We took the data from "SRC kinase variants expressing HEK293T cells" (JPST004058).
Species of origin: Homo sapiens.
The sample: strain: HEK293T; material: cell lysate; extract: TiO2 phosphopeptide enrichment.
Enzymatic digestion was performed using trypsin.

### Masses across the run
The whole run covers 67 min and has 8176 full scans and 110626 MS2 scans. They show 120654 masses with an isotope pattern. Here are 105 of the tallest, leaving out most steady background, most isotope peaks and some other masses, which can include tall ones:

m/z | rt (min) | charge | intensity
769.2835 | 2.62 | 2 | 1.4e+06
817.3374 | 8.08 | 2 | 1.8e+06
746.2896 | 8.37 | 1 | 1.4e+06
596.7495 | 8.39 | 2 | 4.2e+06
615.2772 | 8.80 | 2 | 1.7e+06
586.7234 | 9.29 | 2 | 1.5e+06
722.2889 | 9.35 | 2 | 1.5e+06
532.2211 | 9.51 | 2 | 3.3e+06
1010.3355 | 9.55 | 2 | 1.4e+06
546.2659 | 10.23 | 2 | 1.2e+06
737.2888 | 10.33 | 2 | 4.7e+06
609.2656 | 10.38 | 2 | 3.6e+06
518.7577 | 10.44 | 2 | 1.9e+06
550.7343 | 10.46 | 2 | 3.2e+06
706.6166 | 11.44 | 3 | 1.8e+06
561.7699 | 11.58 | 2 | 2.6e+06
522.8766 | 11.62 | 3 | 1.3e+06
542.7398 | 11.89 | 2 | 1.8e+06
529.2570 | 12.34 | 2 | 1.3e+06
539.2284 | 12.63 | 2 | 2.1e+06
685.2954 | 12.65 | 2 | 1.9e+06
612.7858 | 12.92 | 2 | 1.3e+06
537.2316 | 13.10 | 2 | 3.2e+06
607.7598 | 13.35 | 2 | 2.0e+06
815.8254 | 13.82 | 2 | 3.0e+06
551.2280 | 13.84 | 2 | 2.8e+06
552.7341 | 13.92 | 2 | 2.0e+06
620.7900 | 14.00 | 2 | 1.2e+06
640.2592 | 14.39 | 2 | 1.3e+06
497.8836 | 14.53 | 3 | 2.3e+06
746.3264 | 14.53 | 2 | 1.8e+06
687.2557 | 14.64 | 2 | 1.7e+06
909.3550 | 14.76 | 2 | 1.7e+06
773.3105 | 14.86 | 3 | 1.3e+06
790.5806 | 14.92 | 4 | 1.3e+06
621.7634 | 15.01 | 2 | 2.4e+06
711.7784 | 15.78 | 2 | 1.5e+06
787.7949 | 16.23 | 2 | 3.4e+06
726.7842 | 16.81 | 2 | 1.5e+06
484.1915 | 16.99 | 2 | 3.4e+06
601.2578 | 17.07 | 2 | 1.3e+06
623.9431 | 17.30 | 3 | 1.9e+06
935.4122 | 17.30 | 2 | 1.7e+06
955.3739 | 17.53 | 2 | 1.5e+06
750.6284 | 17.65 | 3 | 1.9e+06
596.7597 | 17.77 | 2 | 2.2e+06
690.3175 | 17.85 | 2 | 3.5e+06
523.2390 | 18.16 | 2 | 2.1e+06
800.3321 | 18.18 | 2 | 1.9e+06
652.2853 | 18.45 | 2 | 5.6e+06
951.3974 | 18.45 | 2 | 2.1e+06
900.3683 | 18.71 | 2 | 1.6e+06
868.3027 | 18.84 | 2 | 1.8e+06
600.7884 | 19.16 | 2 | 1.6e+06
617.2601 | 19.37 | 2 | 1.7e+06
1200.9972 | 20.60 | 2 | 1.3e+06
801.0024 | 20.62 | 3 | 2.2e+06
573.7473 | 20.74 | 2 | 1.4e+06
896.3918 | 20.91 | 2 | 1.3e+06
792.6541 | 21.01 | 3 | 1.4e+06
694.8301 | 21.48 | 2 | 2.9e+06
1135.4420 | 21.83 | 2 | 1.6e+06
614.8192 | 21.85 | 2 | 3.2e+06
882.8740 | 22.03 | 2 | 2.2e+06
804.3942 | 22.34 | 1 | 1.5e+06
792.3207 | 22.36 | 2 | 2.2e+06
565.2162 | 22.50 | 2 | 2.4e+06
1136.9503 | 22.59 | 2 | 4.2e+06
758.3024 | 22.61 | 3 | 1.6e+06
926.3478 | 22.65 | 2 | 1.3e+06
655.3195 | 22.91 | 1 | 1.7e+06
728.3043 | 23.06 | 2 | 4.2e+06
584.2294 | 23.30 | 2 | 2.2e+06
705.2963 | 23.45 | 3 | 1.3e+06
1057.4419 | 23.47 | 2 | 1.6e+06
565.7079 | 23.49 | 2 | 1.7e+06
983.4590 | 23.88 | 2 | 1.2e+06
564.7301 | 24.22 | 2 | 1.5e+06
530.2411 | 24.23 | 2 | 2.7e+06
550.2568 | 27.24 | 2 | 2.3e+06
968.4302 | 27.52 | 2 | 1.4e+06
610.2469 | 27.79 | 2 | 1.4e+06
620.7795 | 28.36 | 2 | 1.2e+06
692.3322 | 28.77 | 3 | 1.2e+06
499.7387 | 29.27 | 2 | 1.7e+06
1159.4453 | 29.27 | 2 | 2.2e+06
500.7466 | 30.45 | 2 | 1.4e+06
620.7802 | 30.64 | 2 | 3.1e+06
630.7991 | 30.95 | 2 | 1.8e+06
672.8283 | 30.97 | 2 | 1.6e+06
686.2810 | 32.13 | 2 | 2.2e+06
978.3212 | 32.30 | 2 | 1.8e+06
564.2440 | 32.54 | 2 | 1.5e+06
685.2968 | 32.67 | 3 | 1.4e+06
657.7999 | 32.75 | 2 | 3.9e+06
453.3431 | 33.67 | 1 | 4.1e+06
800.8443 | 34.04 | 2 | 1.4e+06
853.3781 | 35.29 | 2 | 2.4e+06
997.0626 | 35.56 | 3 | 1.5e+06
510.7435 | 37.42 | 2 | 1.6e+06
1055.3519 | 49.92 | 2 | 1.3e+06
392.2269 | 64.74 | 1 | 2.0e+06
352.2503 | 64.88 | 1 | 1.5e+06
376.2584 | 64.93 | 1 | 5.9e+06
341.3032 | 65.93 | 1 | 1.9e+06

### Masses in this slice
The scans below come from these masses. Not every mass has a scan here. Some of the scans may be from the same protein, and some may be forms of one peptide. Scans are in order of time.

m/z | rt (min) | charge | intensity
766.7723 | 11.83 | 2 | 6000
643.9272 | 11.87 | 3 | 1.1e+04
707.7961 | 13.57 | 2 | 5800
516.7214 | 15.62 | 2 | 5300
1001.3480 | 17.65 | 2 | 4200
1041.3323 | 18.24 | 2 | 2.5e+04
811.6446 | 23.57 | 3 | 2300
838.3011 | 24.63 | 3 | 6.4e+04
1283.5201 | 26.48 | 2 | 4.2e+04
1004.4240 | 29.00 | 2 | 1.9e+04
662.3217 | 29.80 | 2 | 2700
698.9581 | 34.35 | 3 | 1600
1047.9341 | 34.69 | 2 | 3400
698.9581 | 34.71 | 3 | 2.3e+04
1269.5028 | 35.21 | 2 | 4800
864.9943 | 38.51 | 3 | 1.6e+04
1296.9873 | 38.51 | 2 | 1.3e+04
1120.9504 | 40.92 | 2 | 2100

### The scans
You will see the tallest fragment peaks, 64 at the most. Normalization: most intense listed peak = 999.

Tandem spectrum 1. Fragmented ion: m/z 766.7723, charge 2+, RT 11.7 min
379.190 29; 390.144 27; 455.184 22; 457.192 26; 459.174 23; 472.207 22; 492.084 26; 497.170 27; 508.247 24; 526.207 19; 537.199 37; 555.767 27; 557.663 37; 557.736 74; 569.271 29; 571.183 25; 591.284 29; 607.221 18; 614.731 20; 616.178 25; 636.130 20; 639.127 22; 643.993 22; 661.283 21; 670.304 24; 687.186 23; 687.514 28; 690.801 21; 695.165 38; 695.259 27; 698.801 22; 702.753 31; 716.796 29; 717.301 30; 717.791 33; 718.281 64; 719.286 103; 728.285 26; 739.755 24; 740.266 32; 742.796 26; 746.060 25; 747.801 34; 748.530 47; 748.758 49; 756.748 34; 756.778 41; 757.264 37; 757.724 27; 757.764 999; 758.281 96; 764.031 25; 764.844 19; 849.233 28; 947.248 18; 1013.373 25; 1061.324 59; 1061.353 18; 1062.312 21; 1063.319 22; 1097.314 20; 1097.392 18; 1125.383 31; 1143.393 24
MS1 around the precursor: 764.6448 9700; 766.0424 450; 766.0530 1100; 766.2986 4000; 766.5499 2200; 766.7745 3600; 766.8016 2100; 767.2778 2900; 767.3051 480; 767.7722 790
Candidate: EGREPDY(ph)SEY(ph)K
Estimated confidence: good, 90%
Source protein: SURP and G-patch domain-containing protein 1 (SUGP1, Q8IWZ8)
Fragment annotation:
ion	m/z
precursor-18^2	757.76
y7	1061.32
precursor-98^2	717.79
b9-18	1125.38
b5	569.27
y5	849.23
y2	390.14
b9	1143.39
b4-17	455.18
b4	472.21
y6-17	947.25

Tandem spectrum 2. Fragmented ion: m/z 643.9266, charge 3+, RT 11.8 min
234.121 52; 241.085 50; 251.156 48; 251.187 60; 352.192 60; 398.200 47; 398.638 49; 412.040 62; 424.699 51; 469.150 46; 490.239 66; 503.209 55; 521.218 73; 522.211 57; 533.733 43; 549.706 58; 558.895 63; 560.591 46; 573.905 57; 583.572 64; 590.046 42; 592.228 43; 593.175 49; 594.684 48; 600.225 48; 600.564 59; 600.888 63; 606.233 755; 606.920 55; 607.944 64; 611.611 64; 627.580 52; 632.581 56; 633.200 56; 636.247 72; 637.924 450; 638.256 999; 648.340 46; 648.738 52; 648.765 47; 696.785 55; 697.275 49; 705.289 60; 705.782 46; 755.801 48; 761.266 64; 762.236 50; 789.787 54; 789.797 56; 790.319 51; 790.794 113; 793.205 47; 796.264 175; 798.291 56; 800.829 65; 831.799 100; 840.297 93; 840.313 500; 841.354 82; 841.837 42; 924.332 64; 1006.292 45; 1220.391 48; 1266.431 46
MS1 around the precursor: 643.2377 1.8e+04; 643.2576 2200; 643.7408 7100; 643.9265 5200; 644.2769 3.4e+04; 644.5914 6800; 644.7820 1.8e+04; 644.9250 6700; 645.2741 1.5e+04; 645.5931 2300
Candidate: IHTGEKPY(ph)QC(cam)DEC(cam)GR
Estimated confidence: firm, 98%
Source protein: Zinc finger protein 22 (ZNF22, P17026)
Fragment annotation:
ion	m/z
precursor-17^3	638.26
y14^3	606.23
y13^2	840.31
precursor-18^3	637.92
y6	796.26
y13-17^2	831.80
y4	521.22
y5	636.25
y7	924.33
y11^2	761.27
b3	352.19
b11^2	705.29
y4-18	503.21
y12^2	789.79
y6^2	398.64
b6-18	648.34
int(PY(ph)Q)	469.15

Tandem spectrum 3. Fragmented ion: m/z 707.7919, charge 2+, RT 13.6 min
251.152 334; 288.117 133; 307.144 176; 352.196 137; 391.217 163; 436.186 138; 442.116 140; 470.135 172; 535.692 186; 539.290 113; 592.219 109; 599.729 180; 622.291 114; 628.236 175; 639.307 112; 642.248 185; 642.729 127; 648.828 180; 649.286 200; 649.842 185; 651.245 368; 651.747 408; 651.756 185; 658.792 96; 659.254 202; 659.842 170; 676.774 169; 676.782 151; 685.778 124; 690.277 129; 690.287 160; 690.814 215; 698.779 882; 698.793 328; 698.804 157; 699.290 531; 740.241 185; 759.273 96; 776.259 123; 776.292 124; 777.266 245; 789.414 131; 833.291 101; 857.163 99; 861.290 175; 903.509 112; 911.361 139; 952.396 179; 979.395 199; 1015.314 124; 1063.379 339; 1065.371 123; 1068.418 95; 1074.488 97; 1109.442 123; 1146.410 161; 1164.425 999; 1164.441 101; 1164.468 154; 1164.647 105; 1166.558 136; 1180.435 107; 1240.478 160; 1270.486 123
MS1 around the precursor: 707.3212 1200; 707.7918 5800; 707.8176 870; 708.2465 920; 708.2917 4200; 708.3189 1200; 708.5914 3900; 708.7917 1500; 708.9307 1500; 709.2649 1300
Candidate: IHTGETPY(ph)EC(cam)K
Estimated confidence: firm, 99%
Source protein: Zinc finger protein 490 (ZNF490, Q9ULM2)
Fragment annotation:
ion	m/z
y9	1164.43
precursor-18^2	698.78
y10^2 M+1	651.75
y10^2	651.25
y8	1063.38
b2	251.15
b8	979.40
y10-18^2	642.25
y2	307.14
int(PY(ph)E)	470.14
y9-18	1146.41
y3	436.19
b3	352.20
int(TGE)	288.12
y10-17^2	642.73
y5	776.26
b6	639.31
precursor-98^2	658.79

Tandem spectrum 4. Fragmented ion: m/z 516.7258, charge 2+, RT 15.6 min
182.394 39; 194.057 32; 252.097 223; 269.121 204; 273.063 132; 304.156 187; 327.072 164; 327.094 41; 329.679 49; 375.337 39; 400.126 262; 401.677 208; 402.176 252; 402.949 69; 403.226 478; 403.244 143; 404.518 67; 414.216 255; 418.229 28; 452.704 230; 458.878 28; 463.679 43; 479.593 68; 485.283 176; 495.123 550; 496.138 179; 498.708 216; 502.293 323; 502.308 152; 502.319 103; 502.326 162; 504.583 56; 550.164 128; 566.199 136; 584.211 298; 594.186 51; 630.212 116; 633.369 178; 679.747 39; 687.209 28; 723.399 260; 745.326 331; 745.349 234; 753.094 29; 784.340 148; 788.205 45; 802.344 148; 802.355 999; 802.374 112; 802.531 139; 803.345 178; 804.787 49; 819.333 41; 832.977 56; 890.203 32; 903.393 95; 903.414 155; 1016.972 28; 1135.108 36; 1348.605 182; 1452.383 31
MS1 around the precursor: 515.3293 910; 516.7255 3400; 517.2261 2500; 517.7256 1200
Candidate: ETGY(ph)VVER
Estimated confidence: firm, 99%
Source protein: Bcl-2-associated transcription factor 1 (BCLAF1, Q9NYF8)
Fragment annotation:
ion	m/z
y6	802.36
y3	403.23
y5	745.33
y4	502.29
int(GY(ph)V)	400.13
y6^2	401.68
y2	304.16
y6-18	784.34
b5	630.21
y7	903.39

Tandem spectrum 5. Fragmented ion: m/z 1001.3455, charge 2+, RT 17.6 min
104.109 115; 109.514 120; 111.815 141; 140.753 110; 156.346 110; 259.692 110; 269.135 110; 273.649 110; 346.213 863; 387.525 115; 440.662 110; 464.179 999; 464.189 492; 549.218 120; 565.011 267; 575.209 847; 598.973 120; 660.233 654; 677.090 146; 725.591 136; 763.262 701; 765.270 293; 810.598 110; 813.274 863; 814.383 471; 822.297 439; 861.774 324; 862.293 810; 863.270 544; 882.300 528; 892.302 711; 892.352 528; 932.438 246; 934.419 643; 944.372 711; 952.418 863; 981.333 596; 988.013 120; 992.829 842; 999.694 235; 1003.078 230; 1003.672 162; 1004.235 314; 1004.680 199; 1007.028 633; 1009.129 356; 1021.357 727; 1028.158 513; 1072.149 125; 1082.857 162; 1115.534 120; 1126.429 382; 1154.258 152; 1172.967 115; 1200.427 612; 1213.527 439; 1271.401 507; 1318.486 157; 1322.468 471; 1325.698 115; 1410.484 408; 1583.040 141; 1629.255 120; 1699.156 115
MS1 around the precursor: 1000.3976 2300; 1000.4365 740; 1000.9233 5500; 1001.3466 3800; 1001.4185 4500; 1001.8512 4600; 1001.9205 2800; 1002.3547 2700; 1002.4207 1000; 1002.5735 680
Candidate: FNDSEGDDTEETEDY(ph)R
Estimated confidence: good, 90%
Source protein: Bcl-2-associated transcription factor 1 (BCLAF1, Q9NYF8)
Fragment annotation:
ion	m/z
b4	464.18
y13^2	813.27
b5-18	575.21
precursor-17^2	992.83
b8-18	862.29
y7	1021.36
y6	892.30
y5	763.26
b9	981.33
b8-17	863.27
b12-18	1322.47
y14-18^2	861.77
b7	765.27

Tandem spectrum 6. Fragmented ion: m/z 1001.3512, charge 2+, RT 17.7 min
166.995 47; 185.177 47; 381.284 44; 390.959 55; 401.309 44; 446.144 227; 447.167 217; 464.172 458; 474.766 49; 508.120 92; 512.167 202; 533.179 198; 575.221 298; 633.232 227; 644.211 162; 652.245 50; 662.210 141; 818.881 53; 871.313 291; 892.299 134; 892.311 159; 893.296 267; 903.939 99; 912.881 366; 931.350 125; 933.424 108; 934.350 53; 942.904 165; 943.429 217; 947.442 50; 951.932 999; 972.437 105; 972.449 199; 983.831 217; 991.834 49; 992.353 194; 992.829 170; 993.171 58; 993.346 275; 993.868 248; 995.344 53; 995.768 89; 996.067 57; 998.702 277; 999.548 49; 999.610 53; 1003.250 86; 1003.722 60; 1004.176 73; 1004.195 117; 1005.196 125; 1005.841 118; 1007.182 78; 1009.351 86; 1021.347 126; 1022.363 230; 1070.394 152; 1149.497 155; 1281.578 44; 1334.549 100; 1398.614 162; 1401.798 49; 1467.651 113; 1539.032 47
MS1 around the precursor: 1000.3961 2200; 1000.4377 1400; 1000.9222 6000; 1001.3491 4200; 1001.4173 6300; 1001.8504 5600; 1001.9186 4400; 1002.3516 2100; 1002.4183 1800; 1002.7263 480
Same precursor as scan 5 and at about the same time. The peaks in common include scan 5's b4, y6 and y7.
Candidate: FNDSEGDDTEETEDY(ph)R
Estimated confidence: good, 90%
Source protein: Bcl-2-associated transcription factor 1 (BCLAF1, Q9NYF8)
Fragment annotation:
ion	m/z
b4	464.17
b5-18	575.22
y3	533.18
precursor-18^2	992.35
precursor-17^2	992.83
y4-18	644.21
y6	892.31
y4	662.21
y7	1021.35

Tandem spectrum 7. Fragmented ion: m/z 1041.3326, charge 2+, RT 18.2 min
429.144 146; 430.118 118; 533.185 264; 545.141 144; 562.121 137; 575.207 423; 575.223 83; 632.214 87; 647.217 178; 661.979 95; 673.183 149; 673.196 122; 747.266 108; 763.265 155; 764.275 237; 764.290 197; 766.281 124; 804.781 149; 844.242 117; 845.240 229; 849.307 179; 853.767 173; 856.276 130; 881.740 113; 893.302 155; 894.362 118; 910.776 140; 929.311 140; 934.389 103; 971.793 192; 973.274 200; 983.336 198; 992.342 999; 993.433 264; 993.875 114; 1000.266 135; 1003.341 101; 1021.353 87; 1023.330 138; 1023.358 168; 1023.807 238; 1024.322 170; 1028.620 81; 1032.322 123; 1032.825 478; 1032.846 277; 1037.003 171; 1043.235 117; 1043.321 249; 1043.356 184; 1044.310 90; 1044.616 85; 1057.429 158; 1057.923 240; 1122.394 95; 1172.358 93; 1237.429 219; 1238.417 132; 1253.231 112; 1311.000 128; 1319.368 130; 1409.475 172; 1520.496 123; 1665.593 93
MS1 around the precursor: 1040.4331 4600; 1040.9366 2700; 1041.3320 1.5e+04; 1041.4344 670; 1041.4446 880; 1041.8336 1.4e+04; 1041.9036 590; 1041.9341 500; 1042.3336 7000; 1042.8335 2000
Compared with scan 5, the neutral mass is about 79.97 Da heavier. Recurring here: that scan's y5 and y7. Moved by the same mass: scan 5's b7 to 845.24.
Candidate: FNDS(ph)EGDDTEETEDY(ph)R
Estimated confidence: good, 90%
Source protein: Bcl-2-associated transcription factor 1 (BCLAF1, Q9NYF8)
Fragment annotation:
ion	m/z
precursor-98^2	992.34
precursor-17^2	1032.83
b5-98	575.21
y3	533.19
b7	845.24
y9	1237.43
y11	1409.48
y5	763.27
b5	673.18
y14^2	910.78
precursor-18^2	1032.32
y12-18	1520.50
y13-18^2	844.24
b7-98	747.27
y7-18	1003.34
y8	1122.39
b10-18	1172.36
y7	1021.35

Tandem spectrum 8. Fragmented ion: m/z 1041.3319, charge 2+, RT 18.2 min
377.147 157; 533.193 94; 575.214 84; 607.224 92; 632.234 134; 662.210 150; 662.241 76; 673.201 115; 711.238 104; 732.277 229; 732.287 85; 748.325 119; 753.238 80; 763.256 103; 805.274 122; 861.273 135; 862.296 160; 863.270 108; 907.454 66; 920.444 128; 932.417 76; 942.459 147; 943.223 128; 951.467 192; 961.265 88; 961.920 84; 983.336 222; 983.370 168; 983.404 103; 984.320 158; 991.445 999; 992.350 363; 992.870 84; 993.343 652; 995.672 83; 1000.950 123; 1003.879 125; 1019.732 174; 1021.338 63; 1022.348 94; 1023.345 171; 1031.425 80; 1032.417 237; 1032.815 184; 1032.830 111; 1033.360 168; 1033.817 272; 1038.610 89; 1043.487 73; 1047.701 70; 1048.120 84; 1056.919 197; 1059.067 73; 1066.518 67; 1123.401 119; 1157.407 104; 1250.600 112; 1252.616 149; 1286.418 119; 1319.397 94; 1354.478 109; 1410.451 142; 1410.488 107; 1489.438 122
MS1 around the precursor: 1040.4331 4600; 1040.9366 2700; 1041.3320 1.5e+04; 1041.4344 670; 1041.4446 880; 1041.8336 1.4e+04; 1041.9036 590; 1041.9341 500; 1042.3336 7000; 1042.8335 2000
Candidate: FNDSEGDDT(ph)EETEDY(ph)R
Estimated confidence: good, 85%
Source protein: Bcl-2-associated transcription factor 1 (BCLAF1, Q9NYF8)
Fragment annotation:
ion	m/z
precursor-98^2	992.35
precursor-17^2	1032.82
b8-18	862.30
b3	377.15
y4	662.21
b6-18	632.23
y11	1489.44
b8-17	863.27
y5	763.26
b11	1319.40
b5-18	575.21
y7	1021.34

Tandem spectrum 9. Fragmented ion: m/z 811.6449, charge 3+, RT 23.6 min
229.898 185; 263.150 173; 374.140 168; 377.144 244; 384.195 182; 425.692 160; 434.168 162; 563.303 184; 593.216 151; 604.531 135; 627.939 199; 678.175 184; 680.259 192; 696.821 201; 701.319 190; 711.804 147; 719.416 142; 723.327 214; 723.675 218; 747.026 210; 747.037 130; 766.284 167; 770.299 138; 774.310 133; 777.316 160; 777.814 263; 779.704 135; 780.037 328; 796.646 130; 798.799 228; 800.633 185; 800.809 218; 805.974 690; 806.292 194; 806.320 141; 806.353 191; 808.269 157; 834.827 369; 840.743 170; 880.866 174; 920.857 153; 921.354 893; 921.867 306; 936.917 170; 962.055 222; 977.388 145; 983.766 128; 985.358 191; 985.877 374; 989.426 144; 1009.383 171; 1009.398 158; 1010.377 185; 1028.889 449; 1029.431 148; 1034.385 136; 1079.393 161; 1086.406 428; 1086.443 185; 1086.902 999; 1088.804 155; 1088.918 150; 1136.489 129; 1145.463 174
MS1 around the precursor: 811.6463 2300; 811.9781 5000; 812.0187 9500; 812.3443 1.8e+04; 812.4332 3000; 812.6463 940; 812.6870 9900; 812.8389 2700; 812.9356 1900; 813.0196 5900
Candidate: FNDSEGDDTEETEDY(ph)RQFR
Estimated confidence: good, 90%
Source protein: Bcl-2-associated transcription factor 1 (BCLAF1, Q9NYF8)
Fragment annotation:
ion	m/z
y17^2 M+1	1086.90
precursor-17^3	805.97
y16^2	1028.89
y17^2	1086.41
y12^2	834.83
y11^2 M+1	777.81
b3	377.14
y15^2	985.36
y11^2	777.32
y14^2	920.86
b5	593.22

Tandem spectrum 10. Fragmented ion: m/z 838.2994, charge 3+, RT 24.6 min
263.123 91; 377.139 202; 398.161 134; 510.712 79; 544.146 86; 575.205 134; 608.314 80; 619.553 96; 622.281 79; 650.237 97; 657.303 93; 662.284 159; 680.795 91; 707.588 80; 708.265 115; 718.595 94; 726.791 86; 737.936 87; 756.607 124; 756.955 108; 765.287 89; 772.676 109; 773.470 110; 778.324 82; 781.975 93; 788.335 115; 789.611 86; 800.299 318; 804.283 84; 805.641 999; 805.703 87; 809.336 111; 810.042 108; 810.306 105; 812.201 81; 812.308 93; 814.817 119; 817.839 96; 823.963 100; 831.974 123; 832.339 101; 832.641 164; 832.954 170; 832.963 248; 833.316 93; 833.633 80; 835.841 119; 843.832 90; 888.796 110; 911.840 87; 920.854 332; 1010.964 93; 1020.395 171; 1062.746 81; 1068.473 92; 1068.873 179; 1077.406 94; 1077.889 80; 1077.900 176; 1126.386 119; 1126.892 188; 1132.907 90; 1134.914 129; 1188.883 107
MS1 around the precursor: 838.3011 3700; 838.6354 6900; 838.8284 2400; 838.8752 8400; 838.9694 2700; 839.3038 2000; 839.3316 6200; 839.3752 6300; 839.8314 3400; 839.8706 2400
Against scan 9, the neutral mass is about 79.96 Da heavier. Recurring here: that scan's y14^2. Moved by the same mass, divided by the ion's charge: that scan's y16^2 to 1068.87, y17^2 to 1126.39.
Candidate: FNDS(ph)EGDDTEETEDY(ph)RQFR
Estimated confidence: fair, 80%
Source protein: Bcl-2-associated transcription factor 1 (BCLAF1, Q9NYF8), if the peptide is right
Fragment annotation:
ion	m/z
precursor-98^3	805.64
y14^2	920.85
y17^2 M+1	1126.89
y16^2	1068.87
y17-98^2 M+1	1077.90
b5-98	575.21
y17^2	1126.39
y17-98^2	1077.41
y14-18^2	911.84
y10^2	726.79
b4	544.15

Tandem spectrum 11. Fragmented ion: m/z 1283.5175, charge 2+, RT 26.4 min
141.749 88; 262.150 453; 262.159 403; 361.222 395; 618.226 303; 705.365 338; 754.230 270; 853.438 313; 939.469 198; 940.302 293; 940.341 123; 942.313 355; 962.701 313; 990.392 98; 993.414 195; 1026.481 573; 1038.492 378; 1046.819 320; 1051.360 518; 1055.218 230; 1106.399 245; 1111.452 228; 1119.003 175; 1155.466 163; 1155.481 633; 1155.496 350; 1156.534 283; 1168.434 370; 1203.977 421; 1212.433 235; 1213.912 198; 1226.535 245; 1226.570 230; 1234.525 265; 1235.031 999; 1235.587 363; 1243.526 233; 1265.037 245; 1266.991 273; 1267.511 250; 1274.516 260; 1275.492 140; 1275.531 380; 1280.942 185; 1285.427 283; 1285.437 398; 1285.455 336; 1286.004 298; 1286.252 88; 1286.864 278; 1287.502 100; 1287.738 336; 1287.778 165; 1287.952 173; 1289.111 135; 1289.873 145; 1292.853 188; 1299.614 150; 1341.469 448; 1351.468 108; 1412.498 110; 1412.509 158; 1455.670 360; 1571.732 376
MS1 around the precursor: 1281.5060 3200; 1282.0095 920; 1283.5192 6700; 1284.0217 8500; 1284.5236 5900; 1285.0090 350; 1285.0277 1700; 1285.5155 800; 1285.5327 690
Candidate: AADSQNS(ph)GEGNTGAAESSFSQEVSR
Estimated confidence: fair, 65%
Next best: AADS(ph)QNSGEGNTGAAESSFSQEVSR - speculative, 35%
The site of the modification is ambiguous.
Source protein: Nucleoprotein TPR (TPR, P12270)
Fragment annotation (best match):
ion	m/z
y9	1026.48
y2	262.15
y23-17^2	1203.98
y3	361.22
y14	1455.67
y6	705.37
b9	940.30
b7	754.23
precursor-98^2	1234.53
precursor-18^2	1274.52
b12	1212.43
y11	1226.57
y21^2	1111.45
y8	939.47
y19^2	990.39

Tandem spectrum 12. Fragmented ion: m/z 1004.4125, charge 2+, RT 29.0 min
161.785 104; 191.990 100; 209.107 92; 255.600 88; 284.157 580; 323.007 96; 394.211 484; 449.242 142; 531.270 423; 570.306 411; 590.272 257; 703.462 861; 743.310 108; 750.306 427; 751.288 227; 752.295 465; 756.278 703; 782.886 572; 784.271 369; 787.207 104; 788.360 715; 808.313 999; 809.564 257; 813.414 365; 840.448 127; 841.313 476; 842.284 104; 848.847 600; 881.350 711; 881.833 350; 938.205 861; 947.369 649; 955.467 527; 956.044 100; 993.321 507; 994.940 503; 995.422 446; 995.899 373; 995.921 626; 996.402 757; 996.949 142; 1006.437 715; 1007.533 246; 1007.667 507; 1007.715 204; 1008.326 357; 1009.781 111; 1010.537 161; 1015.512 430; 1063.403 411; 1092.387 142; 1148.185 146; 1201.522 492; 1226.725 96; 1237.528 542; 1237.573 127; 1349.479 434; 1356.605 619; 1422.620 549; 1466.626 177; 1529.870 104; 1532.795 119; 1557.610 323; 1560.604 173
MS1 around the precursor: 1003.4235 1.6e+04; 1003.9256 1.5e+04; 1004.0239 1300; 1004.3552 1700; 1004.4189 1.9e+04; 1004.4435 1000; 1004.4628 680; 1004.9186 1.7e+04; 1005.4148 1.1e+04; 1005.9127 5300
Candidate: FVFHQEQVY(ph)C(cam)PDC(cam)AK
Estimated confidence: firm, 99%
Source protein: Isoform 1 of Four and a half LIM domains protein 1 (FHL1, Q13642-1) (or a close relative)
Fragment annotation:
ion	m/z
precursor-17^2 M+1	996.40
b6	788.36
y13^2	881.35
precursor-18^2 M+1	995.92
y7	993.32
b3	394.21
precursor-18^2	995.42
y10	1349.48
b8	1015.51
y6	750.31
b4	531.27
precursor-17^2	995.90
y5	590.27
y8	1092.39

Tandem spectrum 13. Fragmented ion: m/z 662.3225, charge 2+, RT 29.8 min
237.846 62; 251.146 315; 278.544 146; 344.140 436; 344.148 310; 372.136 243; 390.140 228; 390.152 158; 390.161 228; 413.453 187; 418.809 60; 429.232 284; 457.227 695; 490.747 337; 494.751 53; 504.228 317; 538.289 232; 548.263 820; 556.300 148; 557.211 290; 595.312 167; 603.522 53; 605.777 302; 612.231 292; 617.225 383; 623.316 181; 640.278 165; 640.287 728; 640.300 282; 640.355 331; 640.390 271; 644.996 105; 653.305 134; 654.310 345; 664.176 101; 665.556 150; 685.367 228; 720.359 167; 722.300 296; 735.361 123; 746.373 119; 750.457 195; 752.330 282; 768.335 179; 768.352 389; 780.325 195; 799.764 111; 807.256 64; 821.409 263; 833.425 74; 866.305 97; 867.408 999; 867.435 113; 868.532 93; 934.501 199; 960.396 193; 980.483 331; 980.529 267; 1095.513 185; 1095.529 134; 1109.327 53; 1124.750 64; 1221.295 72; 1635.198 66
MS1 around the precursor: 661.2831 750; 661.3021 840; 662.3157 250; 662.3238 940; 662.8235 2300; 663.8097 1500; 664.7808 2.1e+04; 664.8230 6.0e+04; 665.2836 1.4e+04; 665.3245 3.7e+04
Candidate: LDDIVQHIY(ph)K
Estimated confidence: firm, 99%
Source protein: Sperm-associated antigen 5 (SPAG5, Q96R06)
Fragment annotation:
ion	m/z
y6	867.41
y8^2	548.26
y4	640.29
b4	457.23
y5	768.35
y7^2	490.75
y7	980.48
b3	344.15
y9^2	605.78
a4	429.23
b7	821.41
b5-18	538.29
y2	390.14
b8	934.50
b5	556.30
precursor-18^2	653.31
y8	1095.53

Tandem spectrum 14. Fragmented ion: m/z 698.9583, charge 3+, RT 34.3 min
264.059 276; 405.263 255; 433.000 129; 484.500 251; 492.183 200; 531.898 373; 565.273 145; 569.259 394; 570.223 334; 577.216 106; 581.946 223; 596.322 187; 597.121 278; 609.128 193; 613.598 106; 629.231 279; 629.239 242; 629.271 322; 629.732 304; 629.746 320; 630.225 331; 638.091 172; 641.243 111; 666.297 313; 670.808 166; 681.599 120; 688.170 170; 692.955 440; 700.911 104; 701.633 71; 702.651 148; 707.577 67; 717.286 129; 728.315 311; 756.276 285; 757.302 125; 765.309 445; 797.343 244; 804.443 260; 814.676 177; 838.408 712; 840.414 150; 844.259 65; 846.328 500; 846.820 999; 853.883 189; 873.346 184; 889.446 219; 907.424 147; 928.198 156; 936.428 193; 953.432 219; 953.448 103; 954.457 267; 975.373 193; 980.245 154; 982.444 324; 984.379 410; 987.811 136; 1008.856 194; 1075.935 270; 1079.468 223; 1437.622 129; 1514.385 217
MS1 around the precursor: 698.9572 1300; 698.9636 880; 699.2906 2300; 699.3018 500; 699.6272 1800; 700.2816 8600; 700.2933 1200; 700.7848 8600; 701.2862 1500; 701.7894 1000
Candidate: Y(ph)FLHDDRDDGVDYWAK
Estimated confidence: good, 90%
Source protein: Bcl-2-associated transcription factor 1 (BCLAF1, Q9NYF8)
Fragment annotation:
ion	m/z
y7	838.41
b13^2	846.33
precursor-18^3	692.96
precursor-98^3	666.30
b9^2 M+1	629.73
b5	756.28
b9^2	629.23
y8	953.43
b4	641.24

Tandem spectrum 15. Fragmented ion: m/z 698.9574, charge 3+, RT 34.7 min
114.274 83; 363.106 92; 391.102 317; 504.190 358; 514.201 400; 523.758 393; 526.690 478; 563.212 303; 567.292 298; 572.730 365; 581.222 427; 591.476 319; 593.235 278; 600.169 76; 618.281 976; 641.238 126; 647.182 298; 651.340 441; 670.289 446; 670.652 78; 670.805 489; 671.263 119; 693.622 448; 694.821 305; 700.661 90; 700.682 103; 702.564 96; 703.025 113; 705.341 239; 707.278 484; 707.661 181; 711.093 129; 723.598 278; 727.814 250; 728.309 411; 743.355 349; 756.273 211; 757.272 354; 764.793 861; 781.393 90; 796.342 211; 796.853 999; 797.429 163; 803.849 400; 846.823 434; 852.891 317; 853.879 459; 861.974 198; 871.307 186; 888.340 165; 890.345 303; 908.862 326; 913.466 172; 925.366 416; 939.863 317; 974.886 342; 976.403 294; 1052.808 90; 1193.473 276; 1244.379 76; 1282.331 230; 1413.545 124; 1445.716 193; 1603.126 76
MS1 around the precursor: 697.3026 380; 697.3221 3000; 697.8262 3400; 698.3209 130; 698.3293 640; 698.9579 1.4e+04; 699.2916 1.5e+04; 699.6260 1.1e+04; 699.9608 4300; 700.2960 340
Candidate: Y(ph)FLHDDRDDGVDYWAK
Estimated confidence: firm, 99%
Source protein: Bcl-2-associated transcription factor 1 (BCLAF1, Q9NYF8)
Fragment annotation:
ion	m/z
b12^2	764.79
b11^2	707.28
y11^2	670.29
y12^2 M+1	728.31
b7^2	514.20
b3	504.19
b15^2	974.89
b2	391.10
y14^2	852.89
b8-17^2	563.21
y4	567.29
y12^2	727.81
b5	756.27
y13^2	796.34
b6	871.31
b4	641.24
b11	1413.55
a2	363.11
y6	781.39

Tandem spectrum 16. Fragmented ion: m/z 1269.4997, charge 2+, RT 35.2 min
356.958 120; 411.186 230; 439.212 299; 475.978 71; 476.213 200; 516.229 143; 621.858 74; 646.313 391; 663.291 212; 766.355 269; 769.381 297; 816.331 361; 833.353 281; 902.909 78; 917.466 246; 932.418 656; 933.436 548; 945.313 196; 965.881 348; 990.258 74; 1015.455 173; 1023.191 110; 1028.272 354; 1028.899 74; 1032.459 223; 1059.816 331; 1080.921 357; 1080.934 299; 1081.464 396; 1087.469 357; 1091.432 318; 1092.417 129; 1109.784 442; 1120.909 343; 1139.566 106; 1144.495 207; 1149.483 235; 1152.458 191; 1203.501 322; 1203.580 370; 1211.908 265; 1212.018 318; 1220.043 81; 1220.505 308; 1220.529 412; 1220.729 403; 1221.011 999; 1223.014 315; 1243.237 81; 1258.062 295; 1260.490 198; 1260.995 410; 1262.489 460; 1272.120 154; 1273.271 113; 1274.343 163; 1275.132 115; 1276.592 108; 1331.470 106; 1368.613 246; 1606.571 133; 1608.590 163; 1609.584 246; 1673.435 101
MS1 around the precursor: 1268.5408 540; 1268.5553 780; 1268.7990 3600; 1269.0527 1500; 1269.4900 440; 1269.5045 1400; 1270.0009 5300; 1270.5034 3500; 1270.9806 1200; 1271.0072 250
Candidate: SYQPWGNVPDANYTS(ph)DEEEEK
Estimated confidence: tentative, 55%
Next best: SYQPWGNVPDANY(ph)TSDEEEEK - speculative, 20%; SYQPWGNVPDANYT(ph)SDEEEEK - speculative, 15%
The site of the modification is ambiguous.
Source protein: Serine/threonine-protein kinase 33 (STK33, Q9BYT3)
Fragment annotation (best match):
ion	m/z
b8	932.42
precursor-17^2	1261.00
b7-17	816.33
precursor-98^2	1220.51
b7	833.35
y5	663.29
b10	1144.50
b4	476.21
precursor-18^2	1260.49
y7	945.31
y4-18	516.23
y13	1606.57

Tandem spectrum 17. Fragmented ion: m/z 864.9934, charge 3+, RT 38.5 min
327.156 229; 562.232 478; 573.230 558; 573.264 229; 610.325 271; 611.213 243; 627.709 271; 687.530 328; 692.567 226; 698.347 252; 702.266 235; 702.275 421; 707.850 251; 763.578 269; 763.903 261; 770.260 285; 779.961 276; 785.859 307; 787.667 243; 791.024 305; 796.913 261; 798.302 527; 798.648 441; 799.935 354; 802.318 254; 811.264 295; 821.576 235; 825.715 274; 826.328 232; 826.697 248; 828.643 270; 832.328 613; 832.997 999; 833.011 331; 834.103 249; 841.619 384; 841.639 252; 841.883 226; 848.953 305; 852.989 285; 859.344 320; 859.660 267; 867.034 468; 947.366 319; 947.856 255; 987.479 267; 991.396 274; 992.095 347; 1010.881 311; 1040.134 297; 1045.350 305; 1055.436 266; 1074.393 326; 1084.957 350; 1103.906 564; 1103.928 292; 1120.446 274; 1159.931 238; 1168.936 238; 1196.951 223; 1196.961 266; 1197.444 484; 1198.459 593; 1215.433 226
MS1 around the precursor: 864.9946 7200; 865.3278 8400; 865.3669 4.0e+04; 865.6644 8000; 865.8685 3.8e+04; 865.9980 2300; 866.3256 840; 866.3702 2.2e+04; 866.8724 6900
Candidate: AEGEWEDQEALDY(ph)FS(ph)DKESGK
Estimated confidence: tentative, 50%
Next best: AEGEWEDQEALDY(ph)FSDKES(ph)GK - speculative, 30%; AEGEWEDQEALDYFS(ph)DKES(ph)GK - speculative, 10%
The site of the modification is ambiguous.
Source protein: Bcl-2-associated transcription factor 1 (BCLAF1, Q9NYF8)
Fragment annotation (best match):
ion	m/z
precursor-98^3	832.33
y17^2	1103.91
b5	573.23
y19^3	798.30
y19^2 M+1	1197.44
b6	702.28
b9	1074.39
y16^2	1010.88
y18-17^2	1159.93
b20-17^2	1215.43
y19^2	1196.95

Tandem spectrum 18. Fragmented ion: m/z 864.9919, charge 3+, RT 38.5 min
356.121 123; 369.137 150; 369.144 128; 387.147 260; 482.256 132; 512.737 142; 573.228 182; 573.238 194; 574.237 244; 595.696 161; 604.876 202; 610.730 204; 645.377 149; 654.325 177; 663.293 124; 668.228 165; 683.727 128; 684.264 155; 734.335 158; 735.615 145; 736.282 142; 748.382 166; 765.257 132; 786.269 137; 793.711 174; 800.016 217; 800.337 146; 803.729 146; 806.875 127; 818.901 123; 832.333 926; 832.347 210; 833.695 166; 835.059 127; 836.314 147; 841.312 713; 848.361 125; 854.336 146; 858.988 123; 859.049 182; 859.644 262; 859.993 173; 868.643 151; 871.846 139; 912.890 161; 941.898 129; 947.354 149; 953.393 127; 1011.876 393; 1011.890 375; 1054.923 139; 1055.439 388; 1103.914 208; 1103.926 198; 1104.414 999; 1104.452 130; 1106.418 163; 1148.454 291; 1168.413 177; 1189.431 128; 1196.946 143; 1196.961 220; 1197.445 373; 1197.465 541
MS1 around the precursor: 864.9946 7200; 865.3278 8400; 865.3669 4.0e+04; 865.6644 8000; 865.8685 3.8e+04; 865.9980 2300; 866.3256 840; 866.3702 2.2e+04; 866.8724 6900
Candidate: AEGEWEDQEALDY(ph)FS(ph)DKESGK
Estimated confidence: speculative, 35%
Next best: AEGEWEDQEALDY(ph)FSDKES(ph)GK - speculative, 20%; AEGEWEDQEALDYFS(ph)DKES(ph)GK - speculative, 5%
The site of the modification is ambiguous.
Source protein: Bcl-2-associated transcription factor 1 (BCLAF1, Q9NYF8), if the peptide is right
Fragment annotation (best match):
ion	m/z
precursor-98^3	832.33
y20^3	841.31
y19^2 M+1	1197.45
b4	387.15
y17^2	1103.91
b5	573.23
y10^2	668.23
b6-18	684.26
y19^2	1196.95
y17-98^2	1054.92
b4-18	369.14
precursor-18^3	858.99

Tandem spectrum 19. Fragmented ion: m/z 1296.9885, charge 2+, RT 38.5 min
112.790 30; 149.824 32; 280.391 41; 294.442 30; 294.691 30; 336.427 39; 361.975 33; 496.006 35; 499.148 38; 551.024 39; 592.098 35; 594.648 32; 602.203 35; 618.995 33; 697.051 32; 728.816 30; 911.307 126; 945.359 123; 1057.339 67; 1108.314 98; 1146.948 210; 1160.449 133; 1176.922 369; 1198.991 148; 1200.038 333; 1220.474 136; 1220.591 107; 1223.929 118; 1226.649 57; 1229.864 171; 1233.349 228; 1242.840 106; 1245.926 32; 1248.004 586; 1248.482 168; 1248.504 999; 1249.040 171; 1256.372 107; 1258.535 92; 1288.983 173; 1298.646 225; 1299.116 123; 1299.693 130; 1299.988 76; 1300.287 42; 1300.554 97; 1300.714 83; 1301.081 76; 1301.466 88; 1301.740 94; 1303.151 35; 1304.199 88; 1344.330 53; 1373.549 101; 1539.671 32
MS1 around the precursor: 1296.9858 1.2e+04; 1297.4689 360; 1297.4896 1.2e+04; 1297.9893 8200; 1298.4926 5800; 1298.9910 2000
Candidate: AEGEWEDQEALDY(ph)FSDKES(ph)GK
Estimated confidence: tentative, 40%
Next best: AEGEWEDQEALDY(ph)FS(ph)DKESGK - speculative, 15%
The site of the modification is ambiguous.
Source protein: Bcl-2-associated transcription factor 1 (BCLAF1, Q9NYF8), if the peptide is right
Fragment annotation (best match):
ion	m/z
precursor-98^2 M+1	1248.50
precursor-98^2	1248.00
b8	945.36
b20^2	1223.93
b12	1373.55
b11	1258.54

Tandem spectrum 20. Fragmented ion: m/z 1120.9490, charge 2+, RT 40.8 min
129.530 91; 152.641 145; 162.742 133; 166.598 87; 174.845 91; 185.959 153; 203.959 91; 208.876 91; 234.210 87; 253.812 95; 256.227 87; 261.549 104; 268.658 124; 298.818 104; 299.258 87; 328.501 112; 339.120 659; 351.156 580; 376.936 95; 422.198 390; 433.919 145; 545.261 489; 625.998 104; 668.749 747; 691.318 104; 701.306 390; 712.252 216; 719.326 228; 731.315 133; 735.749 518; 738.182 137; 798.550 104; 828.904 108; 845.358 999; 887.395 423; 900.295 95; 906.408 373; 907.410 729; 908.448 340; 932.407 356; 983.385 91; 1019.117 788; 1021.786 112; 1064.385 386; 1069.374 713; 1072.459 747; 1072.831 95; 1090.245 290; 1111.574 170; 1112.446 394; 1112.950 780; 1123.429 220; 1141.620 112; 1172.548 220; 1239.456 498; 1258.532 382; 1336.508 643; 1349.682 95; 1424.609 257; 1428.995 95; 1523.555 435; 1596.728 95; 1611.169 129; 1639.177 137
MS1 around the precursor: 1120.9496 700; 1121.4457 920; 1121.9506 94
Candidate: SSATSGDIWPGLSAY(ph)DNS(ph)PR
Estimated confidence: speculative, 35%
Next best: SSATSGDIWPGLS(ph)AYDNS(ph)PR - speculative, 20%; SSATSGDIWPGLS(ph)AY(ph)DNSPR - speculative, 5%
The site of the modification is ambiguous.
Source protein: Bcl-2-associated transcription factor 1 (BCLAF1, Q9NYF8), if the peptide is right
Fragment annotation (best match):
ion	m/z
precursor-17^2 M+1	1112.95
y11^2	668.75
y11	1336.51
y10	1239.46
b9-18	887.40
precursor-17^2	1112.45
b8-18	701.31
y12-98	1424.61
b8	719.33
b12	1172.55

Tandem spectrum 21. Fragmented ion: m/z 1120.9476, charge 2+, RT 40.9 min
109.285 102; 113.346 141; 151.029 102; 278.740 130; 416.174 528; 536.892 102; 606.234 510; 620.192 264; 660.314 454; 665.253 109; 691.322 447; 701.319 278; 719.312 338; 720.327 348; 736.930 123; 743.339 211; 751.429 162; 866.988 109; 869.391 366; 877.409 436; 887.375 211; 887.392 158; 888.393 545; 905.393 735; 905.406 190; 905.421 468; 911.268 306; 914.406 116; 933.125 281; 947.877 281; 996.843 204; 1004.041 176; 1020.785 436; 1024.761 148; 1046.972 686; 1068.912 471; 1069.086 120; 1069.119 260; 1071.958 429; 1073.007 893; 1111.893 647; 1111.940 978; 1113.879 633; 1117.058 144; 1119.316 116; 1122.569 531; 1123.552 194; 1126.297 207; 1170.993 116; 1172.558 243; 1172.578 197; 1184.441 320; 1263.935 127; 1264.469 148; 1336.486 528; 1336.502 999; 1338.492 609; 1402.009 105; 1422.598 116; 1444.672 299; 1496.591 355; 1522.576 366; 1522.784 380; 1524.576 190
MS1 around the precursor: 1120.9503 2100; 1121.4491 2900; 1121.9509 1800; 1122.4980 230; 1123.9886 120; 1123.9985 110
Candidate: SSATSGDIWPGLSAY(ph)DNS(ph)PR
Estimated confidence: good, 85%
Source protein: Bcl-2-associated transcription factor 1 (BCLAF1, Q9NYF8)
Fragment annotation:
ion	m/z
y11	1336.50
precursor-18^2	1111.94
b5-18	416.17
b7	606.23
y19-17^2	1068.91
a8	691.32
a9	877.41
precursor-98^2	1071.96
y12	1522.58
b8	719.31
y6	911.27
y16^2	947.88
b8-18	701.32
b12	1172.56
b9	905.41
b9-18	887.39

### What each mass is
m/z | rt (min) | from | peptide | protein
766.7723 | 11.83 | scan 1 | EGREPDY(ph)SEY(ph)K | SUGP1
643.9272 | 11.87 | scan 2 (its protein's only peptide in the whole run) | IHTGEKPY(ph)QC(cam)DEC(cam)GR | ZNF22 (rests on one peptide)
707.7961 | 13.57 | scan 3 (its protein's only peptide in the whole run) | IHTGETPY(ph)EC(cam)K | ZNF490 (rests on one peptide)
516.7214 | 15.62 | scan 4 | ETGY(ph)VVER | BCLAF1
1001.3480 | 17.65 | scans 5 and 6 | FNDSEGDDTEETEDY(ph)R | BCLAF1
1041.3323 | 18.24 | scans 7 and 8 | FNDS(ph)EGDDTEETEDY(ph)R | BCLAF1
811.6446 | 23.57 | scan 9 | FNDSEGDDTEETEDY(ph)RQFR | BCLAF1
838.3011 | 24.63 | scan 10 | FNDS(ph)EGDDTEETEDY(ph)RQFR (uncertain) | BCLAF1, if the peptide is right
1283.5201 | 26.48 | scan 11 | AADSQNS(ph)GEGNTGAAESSFSQEVSR (site uncertain) | TPR
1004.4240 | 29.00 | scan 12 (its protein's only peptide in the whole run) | FVFHQEQVY(ph)C(cam)PDC(cam)AK | FHL1 (or a close relative) (rests on one peptide)
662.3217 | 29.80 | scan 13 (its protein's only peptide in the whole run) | LDDIVQHIY(ph)K | SPAG5 (rests on one peptide)
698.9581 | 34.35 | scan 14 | Y(ph)FLHDDRDDGVDYWAK | BCLAF1
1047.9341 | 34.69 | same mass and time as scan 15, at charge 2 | Y(ph)FLHDDRDDGVDYWAK | BCLAF1
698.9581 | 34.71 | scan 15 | Y(ph)FLHDDRDDGVDYWAK | BCLAF1
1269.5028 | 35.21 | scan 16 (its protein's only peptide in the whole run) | SYQPWGNVPDANYTS(ph)DEEEEK (site uncertain) | STK33 (rests on one peptide)
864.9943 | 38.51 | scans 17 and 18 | AEGEWEDQEALDY(ph)FS(ph)DKESGK (site uncertain) | BCLAF1
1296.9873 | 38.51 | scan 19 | AEGEWEDQEALDY(ph)FSDKES(ph)GK (only a guess) | BCLAF1, if the peptide is right
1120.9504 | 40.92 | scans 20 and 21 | SSATSGDIWPGLSAY(ph)DNS(ph)PR | BCLAF1

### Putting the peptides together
- Scans 4, 5, 6, 7, 8, 9, 14, 15, 17 and 21: 6 peptides of Bcl-2-associated transcription factor 1 (BCLAF1, Q9NYF8). These scans cover residues 205-224, 371-391, 394-412, 463-470 and 846-861 of its 920 residues. Scans 10, 18, 19 and 20 may belong here too.